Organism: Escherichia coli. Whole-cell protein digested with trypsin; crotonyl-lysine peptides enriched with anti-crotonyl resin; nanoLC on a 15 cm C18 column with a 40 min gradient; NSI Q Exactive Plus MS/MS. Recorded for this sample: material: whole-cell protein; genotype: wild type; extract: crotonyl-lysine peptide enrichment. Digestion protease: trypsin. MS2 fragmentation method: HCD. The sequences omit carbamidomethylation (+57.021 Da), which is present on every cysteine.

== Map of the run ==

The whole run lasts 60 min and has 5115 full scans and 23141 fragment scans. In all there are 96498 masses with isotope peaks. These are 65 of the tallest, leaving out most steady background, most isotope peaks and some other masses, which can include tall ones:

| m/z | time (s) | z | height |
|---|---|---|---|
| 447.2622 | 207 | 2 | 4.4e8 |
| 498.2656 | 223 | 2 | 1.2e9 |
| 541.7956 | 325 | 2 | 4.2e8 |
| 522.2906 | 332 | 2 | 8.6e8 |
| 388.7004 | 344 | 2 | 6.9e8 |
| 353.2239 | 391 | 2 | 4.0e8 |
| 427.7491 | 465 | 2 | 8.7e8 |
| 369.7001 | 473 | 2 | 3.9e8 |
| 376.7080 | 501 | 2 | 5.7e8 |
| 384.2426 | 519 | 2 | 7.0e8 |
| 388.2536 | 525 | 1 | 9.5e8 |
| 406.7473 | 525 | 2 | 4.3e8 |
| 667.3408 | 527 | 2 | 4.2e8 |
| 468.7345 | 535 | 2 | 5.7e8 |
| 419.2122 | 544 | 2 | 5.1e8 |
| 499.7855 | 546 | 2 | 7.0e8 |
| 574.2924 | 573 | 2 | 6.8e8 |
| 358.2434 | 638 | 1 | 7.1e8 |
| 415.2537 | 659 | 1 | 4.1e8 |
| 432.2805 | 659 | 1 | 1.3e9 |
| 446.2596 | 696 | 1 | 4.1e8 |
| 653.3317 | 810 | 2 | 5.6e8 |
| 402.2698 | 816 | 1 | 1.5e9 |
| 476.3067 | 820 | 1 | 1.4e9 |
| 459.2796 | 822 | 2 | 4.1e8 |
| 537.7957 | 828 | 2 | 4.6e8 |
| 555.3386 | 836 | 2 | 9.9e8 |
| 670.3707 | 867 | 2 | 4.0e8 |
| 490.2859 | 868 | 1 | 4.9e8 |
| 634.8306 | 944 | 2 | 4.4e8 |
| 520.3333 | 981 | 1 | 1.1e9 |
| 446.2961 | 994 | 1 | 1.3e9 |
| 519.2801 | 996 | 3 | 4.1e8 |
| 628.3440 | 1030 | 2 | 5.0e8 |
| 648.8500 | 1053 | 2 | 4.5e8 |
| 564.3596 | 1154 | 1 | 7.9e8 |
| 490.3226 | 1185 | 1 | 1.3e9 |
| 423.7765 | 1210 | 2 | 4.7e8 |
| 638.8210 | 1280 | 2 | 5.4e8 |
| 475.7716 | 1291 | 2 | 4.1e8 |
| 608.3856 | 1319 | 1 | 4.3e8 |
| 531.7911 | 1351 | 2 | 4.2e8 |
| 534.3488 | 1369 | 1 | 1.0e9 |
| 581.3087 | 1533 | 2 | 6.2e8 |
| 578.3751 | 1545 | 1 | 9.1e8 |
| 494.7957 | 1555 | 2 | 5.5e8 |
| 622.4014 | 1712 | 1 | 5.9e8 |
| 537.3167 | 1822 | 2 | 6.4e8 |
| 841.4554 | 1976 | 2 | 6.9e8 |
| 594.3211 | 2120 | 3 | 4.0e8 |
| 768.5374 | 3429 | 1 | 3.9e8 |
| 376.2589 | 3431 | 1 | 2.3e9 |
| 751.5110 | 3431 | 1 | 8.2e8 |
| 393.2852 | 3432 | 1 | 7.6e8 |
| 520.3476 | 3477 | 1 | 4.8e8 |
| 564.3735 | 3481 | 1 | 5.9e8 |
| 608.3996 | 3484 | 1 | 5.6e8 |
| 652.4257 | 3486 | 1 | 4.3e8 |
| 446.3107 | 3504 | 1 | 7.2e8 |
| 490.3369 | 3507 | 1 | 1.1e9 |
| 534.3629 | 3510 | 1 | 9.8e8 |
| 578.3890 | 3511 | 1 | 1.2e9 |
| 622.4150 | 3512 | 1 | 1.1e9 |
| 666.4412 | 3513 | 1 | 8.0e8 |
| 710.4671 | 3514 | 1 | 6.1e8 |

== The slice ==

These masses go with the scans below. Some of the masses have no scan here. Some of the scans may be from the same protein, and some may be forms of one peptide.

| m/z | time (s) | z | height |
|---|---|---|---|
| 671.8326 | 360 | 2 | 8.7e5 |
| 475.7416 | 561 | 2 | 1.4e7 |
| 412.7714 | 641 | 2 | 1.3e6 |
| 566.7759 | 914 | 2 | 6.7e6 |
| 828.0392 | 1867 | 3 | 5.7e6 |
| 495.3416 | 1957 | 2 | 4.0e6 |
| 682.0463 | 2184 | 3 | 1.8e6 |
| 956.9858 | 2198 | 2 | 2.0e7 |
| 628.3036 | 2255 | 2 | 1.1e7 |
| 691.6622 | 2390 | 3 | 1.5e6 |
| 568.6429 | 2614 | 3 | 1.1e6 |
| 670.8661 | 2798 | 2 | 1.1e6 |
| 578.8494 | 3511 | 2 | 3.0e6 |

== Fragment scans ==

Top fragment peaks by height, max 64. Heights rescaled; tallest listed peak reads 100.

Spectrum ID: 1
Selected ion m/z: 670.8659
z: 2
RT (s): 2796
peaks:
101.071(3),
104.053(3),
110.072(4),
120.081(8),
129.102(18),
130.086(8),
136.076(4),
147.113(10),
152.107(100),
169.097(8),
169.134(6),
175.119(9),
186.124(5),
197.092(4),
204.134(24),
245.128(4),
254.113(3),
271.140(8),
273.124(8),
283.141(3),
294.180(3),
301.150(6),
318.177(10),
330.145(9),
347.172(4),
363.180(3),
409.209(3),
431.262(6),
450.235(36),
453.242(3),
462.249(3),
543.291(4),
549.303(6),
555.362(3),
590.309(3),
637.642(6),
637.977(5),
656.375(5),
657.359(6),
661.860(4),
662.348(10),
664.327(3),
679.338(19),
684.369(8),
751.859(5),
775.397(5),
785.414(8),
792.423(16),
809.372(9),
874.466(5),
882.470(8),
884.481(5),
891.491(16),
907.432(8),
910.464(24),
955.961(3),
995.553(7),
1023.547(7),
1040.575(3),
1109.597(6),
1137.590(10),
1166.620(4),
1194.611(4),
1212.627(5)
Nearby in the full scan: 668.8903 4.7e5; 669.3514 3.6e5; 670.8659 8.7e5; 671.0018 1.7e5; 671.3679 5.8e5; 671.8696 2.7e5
Leading candidate: none found

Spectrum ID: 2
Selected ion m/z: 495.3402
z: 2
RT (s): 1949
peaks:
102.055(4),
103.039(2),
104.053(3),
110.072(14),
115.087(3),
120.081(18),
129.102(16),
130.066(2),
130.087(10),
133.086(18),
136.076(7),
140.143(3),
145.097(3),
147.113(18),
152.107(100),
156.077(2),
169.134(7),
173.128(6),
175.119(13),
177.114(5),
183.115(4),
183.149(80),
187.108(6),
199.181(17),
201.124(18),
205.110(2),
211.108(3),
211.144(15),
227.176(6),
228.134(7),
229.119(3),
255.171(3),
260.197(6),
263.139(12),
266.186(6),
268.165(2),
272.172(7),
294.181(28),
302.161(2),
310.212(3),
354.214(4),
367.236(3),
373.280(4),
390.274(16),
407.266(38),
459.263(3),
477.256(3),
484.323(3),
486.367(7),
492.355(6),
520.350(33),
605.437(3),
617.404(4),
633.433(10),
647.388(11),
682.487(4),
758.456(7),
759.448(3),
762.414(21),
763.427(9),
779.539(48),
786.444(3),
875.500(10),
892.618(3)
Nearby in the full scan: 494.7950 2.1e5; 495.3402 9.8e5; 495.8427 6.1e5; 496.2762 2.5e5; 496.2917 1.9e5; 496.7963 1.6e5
Leading candidate: PLPK[+68.0262]LIIK [90%]
Protein: Thymidylate synthase (thyA, P0A886)
Marked peaks: {"129.102": "y1-H2O", "130.087": "y1-NH3", "147.113": "y1", "183.149": "a2", "211.144": "b2", "260.197": "y2", "373.280": "y3", "390.274": "y6^2+", "407.266": "internal-LPK[+68.0262]", "486.367": "y4", "520.350": "internal-LPK[+68.0262]L", "617.404": "b5", "633.433": "internal-PK[+68.0262]LII", "682.487": "y5", "779.539": "y6", "892.618": "y7"}

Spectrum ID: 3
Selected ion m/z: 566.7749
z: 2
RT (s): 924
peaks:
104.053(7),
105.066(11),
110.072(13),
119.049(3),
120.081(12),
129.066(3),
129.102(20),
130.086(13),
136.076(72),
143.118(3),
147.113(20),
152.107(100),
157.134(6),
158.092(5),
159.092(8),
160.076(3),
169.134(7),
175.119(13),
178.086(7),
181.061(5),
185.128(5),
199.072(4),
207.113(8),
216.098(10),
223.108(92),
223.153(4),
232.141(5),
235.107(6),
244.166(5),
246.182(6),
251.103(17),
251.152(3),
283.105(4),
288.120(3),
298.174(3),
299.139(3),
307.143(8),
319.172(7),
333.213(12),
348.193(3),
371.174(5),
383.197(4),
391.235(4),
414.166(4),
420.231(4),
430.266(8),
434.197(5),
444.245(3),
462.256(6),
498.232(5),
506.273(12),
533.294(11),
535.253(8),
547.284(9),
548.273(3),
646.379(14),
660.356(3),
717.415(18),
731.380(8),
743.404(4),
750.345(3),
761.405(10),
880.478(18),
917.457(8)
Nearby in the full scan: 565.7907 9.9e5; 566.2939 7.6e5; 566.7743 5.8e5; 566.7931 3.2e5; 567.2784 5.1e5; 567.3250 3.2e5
Leading candidate: SQWK[+68.0262]DICK [90%]
Protein: Nitrite reductase (NADH) small subunit (nirD, P0A9I9)
Marked peaks: {"129.102": "y1-H2O", "130.086": "y1-NH3", "147.113": "y1", "159.092": "imm(W)", "199.072": "b2-NH3", "216.098": "b2", "307.143": "y2", "420.231": "y3", "535.253": "y4", "731.380": "y5", "917.457": "y6"}
Probable co-eluting peptide: SYYALAESVK [z=2] - y2 246.182, b2 251.103, y3 333.213, b3 414.166, y4 462.256, y5 533.294, y6 646.379, y7 717.415, y8 880.478

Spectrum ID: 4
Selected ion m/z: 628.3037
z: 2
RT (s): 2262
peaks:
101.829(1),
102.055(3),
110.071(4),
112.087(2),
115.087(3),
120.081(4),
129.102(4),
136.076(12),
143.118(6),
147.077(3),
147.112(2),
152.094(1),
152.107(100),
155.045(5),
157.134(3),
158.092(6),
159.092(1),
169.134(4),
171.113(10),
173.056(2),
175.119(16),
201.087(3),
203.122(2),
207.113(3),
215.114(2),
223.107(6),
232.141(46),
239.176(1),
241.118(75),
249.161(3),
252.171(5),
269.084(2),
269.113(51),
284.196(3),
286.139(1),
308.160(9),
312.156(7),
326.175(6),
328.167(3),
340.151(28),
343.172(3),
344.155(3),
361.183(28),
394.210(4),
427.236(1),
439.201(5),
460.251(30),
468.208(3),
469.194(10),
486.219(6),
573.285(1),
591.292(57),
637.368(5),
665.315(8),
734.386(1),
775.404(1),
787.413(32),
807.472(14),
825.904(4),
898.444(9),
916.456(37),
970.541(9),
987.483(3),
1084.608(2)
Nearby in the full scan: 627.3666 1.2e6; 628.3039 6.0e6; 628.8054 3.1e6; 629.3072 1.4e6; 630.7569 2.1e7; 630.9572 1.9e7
Leading candidate: no peptide assigned

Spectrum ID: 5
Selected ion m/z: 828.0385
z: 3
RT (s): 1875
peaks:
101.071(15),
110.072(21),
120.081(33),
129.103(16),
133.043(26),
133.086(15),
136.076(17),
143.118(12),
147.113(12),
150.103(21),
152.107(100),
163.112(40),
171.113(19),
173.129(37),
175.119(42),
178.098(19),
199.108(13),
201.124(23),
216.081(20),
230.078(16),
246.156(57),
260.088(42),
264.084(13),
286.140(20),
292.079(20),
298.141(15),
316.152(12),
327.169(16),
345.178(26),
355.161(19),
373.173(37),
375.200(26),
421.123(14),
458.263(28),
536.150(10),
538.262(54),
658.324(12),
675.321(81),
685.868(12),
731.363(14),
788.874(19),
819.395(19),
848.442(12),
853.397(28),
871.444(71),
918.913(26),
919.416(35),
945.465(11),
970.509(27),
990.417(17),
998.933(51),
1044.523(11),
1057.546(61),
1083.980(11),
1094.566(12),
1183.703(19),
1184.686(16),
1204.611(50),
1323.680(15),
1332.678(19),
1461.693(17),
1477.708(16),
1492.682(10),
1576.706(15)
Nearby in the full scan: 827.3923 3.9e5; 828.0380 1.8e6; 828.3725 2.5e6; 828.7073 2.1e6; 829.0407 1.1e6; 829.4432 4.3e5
Leading candidate: LSDGLCMEDEQFSVK[+68.0262]HYEAR [99%]
Protein: Nitrite reductase (NADH) small subunit (nirD, P0A9I9)
Marked peaks: {"101.071": "imm(Q)", "110.072": "imm(H)", "120.081": "imm(F)", "133.043": "imm(C(cam))", "136.076": "imm(Y)", "143.118": "internal-GL-CO", "171.113": "internal-GL", "173.129": "a2", "175.119": "y1", "201.124": "b2", "246.156": "y2", "260.088": "internal-SDG", "264.084": "internal-CM-CO", "286.140": "internal-DGL", "292.079": "internal-CM", "298.141": "b3-H2O", "316.152": "b3", "345.178": "a4", "355.161": "b4-H2O", "373.173": "b4", "375.200": "y3", "421.123": "internal-CME", "536.150": "internal-CMED", "538.262": "y4", "658.324": "y10-NH3^2+", "675.321": "y5", "731.363": "y11^2+", "788.874": "y12^2+", "853.397": "y13^2+", "871.444": "y6", "918.913": "y14^2+", "919.416": "y14^2+ iso1", "970.509": "y7", "990.417": "y15-NH3^2+", "998.933": "y15^2+", "1057.546": "y8", "1083.980": "y17^2+", "1204.611": "y9", "1332.678": "y10"}

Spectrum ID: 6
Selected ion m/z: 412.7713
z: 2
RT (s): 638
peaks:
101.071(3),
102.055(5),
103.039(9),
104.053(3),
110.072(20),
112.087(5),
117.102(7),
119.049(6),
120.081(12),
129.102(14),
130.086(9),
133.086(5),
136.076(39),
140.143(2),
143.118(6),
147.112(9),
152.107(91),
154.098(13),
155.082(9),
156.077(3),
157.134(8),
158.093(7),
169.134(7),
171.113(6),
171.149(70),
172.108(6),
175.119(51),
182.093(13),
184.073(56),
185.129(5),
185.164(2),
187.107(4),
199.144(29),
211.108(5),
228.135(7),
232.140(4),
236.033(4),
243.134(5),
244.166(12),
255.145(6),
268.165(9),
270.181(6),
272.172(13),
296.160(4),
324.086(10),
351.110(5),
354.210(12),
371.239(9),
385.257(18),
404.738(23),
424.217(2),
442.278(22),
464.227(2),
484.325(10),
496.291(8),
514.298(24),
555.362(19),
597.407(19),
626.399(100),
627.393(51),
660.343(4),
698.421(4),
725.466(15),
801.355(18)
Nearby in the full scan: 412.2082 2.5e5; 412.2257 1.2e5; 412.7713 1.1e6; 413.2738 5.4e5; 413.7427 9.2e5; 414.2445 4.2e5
Leading candidate: VVALAK[+68.0262]R [99%]
Protein: Glutamate-pyruvate aminotransferase AlaC (alaC, P77434)
Marked peaks: {"112.087": "imm(R-NH3)", "158.093": "y1-NH3", "171.149": "a2", "175.119": "y1", "199.144": "b2", "270.181": "b3", "354.210": "y2-NH3", "371.239": "y2", "442.278": "y3", "555.362": "y4", "626.399": "y5", "725.466": "y6"}

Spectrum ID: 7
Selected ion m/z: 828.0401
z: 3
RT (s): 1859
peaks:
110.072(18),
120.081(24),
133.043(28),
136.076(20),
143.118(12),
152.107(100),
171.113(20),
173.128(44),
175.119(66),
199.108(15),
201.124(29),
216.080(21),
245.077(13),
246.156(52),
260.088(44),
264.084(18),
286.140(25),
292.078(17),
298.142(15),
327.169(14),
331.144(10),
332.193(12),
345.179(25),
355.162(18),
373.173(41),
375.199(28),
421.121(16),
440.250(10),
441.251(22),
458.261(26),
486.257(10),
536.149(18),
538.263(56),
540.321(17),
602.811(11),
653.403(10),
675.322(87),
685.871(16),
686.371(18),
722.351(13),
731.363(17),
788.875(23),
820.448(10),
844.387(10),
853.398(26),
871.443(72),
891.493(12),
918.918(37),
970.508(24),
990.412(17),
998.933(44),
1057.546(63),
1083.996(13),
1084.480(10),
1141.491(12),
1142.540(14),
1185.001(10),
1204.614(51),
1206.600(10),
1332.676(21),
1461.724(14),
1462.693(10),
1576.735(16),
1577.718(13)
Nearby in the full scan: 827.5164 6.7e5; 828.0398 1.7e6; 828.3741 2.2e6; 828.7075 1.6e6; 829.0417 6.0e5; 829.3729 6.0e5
Same precursor as scan 5 and at about the same time. Recurring here: scan 5's y8, y9, y10, y11^2+, y12^2+, y13^2+, y14^2+ and y15^2+.
Leading candidate: LSDGLCMEDEQFSVK[+68.0262]HYEAR [99%]
Protein: Nitrite reductase (NADH) small subunit (nirD, P0A9I9)
Marked peaks: {"110.072": "imm(H)", "120.081": "imm(F)", "133.043": "imm(C(cam))", "136.076": "imm(Y)", "143.118": "internal-GL-CO", "171.113": "internal-GL", "173.128": "a2", "175.119": "y1", "201.124": "b2", "245.077": "internal-ED", "246.156": "y2", "260.088": "internal-SDG", "264.084": "internal-CM-CO", "286.140": "internal-DGL", "292.078": "internal-CM", "298.142": "b3-H2O", "331.144": "internal-GLC", "345.179": "a4", "355.162": "b4-H2O", "373.173": "b4", "375.199": "y3", "421.121": "internal-CME", "458.261": "a5", "486.257": "b5", "536.149": "internal-CMED", "538.263": "y4", "602.811": "y9^2+", "675.322": "y5", "722.351": "y11-H2O^2+", "731.363": "y11^2+", "788.875": "y12^2+", "844.387": "y13-H2O^2+", "853.398": "y13^2+", "871.443": "y6", "918.918": "y14^2+", "970.508": "y7", "990.412": "y15-NH3^2+", "998.933": "y15^2+", "1057.546": "y8", "1141.491": "y18^2+", "1204.614": "y9", "1332.676": "y10", "1461.724": "y11", "1576.735": "y12"}

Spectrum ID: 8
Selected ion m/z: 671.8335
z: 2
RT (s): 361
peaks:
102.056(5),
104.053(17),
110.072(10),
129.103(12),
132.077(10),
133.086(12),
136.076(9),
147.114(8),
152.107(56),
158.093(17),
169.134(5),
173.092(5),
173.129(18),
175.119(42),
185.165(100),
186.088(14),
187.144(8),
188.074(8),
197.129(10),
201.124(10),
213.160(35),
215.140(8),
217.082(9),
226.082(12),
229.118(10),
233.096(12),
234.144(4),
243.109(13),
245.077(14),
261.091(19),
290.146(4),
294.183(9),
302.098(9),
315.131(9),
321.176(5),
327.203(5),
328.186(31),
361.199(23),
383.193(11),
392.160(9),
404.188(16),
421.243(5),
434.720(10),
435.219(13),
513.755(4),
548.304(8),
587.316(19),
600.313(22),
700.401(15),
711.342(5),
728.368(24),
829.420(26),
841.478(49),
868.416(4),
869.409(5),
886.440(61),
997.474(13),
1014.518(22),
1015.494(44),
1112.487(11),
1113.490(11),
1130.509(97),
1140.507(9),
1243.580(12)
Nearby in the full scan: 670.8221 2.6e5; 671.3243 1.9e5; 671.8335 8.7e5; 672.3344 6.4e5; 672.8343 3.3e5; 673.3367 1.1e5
Leading candidate: VLDEGTQK[+68.0262]NDR [99%]
Protein: Thymidylate synthase (thyA, P0A886)
Marked peaks: {"102.056": "imm(E)", "158.093": "y1-NH3", "175.119": "y1", "185.165": "a2", "201.124": "internal-LD-CO", "213.160": "b2", "217.082": "internal-DE-CO", "229.118": "internal-LD", "245.077": "internal-DE", "290.146": "y2", "302.098": "internal-DEG", "328.186": "b3", "404.188": "y3", "434.720": "y7-H2O^2+", "600.313": "y4", "711.342": "y5-NH3", "728.368": "y5", "829.420": "y6", "868.416": "y7-H2O", "869.409": "y7-NH3", "886.440": "y7", "997.474": "y8-H2O", "1015.494": "y8", "1112.487": "y9-H2O", "1113.490": "y9-NH3", "1130.509": "y9", "1243.580": "y10"}

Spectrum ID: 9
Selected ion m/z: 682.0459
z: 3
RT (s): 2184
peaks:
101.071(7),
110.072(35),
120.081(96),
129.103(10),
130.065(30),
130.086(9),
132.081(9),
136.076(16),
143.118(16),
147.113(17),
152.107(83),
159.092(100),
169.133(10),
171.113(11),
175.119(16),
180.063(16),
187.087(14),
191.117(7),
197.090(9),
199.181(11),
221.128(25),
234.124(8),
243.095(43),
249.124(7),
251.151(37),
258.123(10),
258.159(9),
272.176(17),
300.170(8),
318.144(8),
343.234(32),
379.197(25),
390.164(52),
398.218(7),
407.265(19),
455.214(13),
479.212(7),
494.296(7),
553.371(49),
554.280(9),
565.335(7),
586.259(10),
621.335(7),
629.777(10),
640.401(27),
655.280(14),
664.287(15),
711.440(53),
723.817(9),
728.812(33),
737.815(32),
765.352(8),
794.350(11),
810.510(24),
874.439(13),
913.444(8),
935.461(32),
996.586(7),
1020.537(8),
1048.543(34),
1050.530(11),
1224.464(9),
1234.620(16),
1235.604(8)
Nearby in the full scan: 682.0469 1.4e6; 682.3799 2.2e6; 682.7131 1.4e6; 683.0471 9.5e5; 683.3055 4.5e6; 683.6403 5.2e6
Leading candidate: GLIAEHQGELWVASPLK[+68.0262]K [99%]
Protein: Nitrite reductase (NADH) small subunit (nirD, P0A9I9)
Marked peaks: {"101.071": "imm(Q)", "110.072": "imm(H)", "129.103": "y1-H2O", "130.086": "y1-NH3", "143.118": "a2", "147.113": "y1", "159.092": "imm(W)", "171.113": "b2", "343.234": "y2", "407.265": "internal-PLK[+68.0262]", "494.296": "internal-SPLK[+68.0262]", "553.371": "y4", "621.335": "b6", "640.401": "y5", "711.440": "y6", "810.510": "y7", "935.461": "b9", "996.586": "y8", "1048.543": "b10", "1234.620": "b11"}

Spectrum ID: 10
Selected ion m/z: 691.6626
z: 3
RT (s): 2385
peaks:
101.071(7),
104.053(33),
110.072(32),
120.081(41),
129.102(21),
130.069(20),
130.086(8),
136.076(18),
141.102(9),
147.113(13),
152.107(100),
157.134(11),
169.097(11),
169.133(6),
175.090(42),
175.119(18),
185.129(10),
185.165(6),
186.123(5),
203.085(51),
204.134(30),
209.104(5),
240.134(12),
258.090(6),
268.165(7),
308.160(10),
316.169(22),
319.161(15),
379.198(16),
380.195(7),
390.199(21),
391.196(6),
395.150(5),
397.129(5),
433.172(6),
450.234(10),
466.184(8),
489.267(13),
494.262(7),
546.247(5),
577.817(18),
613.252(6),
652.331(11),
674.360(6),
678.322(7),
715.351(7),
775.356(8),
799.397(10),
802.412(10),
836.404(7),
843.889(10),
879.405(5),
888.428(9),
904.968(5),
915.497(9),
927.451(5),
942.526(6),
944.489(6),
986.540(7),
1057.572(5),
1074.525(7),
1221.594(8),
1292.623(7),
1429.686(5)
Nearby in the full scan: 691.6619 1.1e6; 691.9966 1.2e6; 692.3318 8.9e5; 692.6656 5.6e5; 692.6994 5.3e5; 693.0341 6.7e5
Leading candidate: MALAPCHAFFQFYVADGK [99%]
Protein: Thymidylate synthase (thyA, P0A886)
Marked peaks: {"101.071": "imm(Q)", "104.053": "imm(M)", "110.072": "imm(H)", "120.081": "imm(F)", "129.102": "y1-H2O", "130.086": "y1-NH3", "136.076": "imm(Y)", "141.102": "internal-AP-CO", "147.113": "y1", "157.134": "internal-AL-CO", "169.097": "internal-AP", "175.090": "a2", "185.129": "internal-AL", "186.123": "y2-H2O", "203.085": "b2", "204.134": "y2", "209.104": "internal-HA", "258.090": "internal-PC", "316.169": "b3", "319.161": "y3", "390.199": "y4", "391.196": "y7-H2O^2+", "395.150": "internal-PCH", "466.184": "internal-APCH", "489.267": "y5", "613.252": "internal-PCHAF", "652.331": "y6", "715.351": "y12^2+", "799.397": "y7", "843.889": "y14^2+", "879.405": "y15^2+", "927.451": "y8", "1074.525": "y9", "1221.594": "y10", "1292.623": "y11", "1429.686": "y12"}

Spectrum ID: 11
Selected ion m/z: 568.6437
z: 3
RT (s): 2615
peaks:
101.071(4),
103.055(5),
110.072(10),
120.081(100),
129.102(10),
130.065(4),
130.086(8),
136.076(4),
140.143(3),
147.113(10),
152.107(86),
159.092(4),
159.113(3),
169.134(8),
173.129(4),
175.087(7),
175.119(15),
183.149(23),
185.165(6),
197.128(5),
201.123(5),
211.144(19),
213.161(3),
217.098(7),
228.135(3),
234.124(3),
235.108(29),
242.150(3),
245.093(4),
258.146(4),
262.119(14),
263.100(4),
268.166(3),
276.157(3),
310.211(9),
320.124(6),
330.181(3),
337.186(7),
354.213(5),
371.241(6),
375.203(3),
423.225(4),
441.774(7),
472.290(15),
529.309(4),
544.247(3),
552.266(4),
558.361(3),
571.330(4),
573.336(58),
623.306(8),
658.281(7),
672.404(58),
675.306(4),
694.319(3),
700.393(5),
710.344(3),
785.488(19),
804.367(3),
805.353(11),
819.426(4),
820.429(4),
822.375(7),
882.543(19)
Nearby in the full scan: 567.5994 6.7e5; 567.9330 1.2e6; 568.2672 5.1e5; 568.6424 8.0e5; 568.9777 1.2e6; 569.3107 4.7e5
Leading candidate: FNLQDGFPLVTTK[+68.0262]R [99%]
Protein: Thymidylate synthase (thyA, P0A886)
Marked peaks: {"101.071": "imm(Q)", "120.081": "imm(F)", "173.129": "internal-VT-CO", "175.119": "y1", "183.149": "internal-PL-CO", "185.165": "internal-LV-CO", "201.123": "internal-VT", "211.144": "internal-PL", "213.161": "internal-LV", "228.135": "y3-NH3^2+", "234.124": "a2", "242.150": "internal-LQ", "245.093": "b2-NH3", "262.119": "b2", "310.211": "internal-PLV", "320.124": "internal-DGF", "354.213": "y2-NH3", "371.241": "y2", "375.203": "b3", "441.774": "y7^2+", "472.290": "y3", "573.336": "y4", "658.281": "b6-NH3", "672.404": "y5", "675.306": "b6", "785.488": "y6", "804.367": "b7-H2O", "805.353": "b7-NH3", "822.375": "b7", "882.543": "y7"}

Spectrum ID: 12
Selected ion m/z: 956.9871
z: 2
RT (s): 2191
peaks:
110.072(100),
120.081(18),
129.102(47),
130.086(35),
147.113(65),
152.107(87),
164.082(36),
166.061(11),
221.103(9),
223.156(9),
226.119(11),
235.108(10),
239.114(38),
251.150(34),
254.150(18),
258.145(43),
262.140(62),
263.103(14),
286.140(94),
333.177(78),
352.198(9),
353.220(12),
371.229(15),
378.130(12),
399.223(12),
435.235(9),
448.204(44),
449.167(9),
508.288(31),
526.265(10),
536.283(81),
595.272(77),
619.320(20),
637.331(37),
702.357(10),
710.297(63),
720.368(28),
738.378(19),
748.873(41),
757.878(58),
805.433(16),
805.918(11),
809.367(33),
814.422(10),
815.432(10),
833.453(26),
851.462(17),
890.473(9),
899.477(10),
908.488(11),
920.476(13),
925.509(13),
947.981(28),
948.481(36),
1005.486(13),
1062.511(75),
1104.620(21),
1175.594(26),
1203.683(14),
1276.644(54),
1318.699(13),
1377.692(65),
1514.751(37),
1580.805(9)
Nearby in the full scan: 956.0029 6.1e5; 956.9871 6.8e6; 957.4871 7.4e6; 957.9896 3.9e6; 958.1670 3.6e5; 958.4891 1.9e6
Leading candidate: unassigned

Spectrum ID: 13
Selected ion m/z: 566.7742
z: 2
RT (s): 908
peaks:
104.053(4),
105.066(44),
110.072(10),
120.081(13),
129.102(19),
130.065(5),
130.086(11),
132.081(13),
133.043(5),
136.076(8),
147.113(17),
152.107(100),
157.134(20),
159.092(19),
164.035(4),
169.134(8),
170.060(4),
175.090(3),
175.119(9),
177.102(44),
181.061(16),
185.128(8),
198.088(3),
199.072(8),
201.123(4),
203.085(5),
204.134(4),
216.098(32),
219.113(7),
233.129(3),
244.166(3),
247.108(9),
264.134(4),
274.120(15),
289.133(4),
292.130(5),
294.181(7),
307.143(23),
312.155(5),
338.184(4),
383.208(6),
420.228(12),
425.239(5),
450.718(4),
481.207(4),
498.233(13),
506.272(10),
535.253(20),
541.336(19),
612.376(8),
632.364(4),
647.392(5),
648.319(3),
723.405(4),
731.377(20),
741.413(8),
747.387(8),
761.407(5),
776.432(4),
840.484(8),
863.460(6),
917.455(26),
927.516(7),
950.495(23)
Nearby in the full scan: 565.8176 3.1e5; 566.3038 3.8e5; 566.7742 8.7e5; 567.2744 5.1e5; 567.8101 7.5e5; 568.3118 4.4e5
The same precursor as scan 3 and at about the same time. Shared peaks include that scan's b2, y1, y2, y3, y4, y5 and y6.
Leading candidate: SQWK[+68.0262]DICK [99%]
Protein: Nitrite reductase (NADH) small subunit (nirD, P0A9I9)
Marked peaks: {"129.102": "y1-H2O", "130.086": "y1-NH3", "133.043": "imm(C(cam))", "147.113": "y1", "159.092": "imm(W)", "198.088": "b2-H2O", "199.072": "b2-NH3", "216.098": "b2", "289.133": "y2-H2O", "307.143": "y2", "420.228": "y3", "425.239": "internal-K[+68.0262]DI", "450.718": "y6-NH3^2+", "498.233": "internal-WK[+68.0262]D", "535.253": "y4", "731.377": "y5", "917.455": "y6"}

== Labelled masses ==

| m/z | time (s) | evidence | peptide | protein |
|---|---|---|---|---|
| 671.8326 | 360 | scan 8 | VLDEGTQK[+68.0262]NDR | thyA |
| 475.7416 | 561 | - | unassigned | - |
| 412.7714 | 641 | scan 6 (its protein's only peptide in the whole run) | VVALAK[+68.0262]R | alaC (rests on one peptide) |
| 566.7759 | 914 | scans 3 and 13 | SQWK[+68.0262]DICK | nirD |
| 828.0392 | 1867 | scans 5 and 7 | LSDGLCMEDEQFSVK[+68.0262]HYEAR | nirD |
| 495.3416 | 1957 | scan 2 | PLPK[+68.0262]LIIK | thyA |
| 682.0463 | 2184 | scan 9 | GLIAEHQGELWVASPLK[+68.0262]K | nirD |
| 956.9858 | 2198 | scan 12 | unassigned | - |
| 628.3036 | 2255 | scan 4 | unassigned | - |
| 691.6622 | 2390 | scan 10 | MALAPCHAFFQFYVADGK | thyA |
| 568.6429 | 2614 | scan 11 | FNLQDGFPLVTTK[+68.0262]R | thyA |
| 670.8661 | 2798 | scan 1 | unassigned | - |
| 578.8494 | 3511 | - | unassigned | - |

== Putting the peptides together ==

- Scans 2, 8, 10 and 11: 4 peptides of Thymidylate synthase (thyA, P0A886). These scans cover residues 11-21, 36-49, 141-158 and 226-233 of its 264 residues.
- Scans 3, 5, 7, 9 and 13: 3 peptides of Nitrite reductase (NADH) small subunit (nirD, P0A9I9). These scans cover residues 2-9, 57-74 and 79-98 of its 108 residues.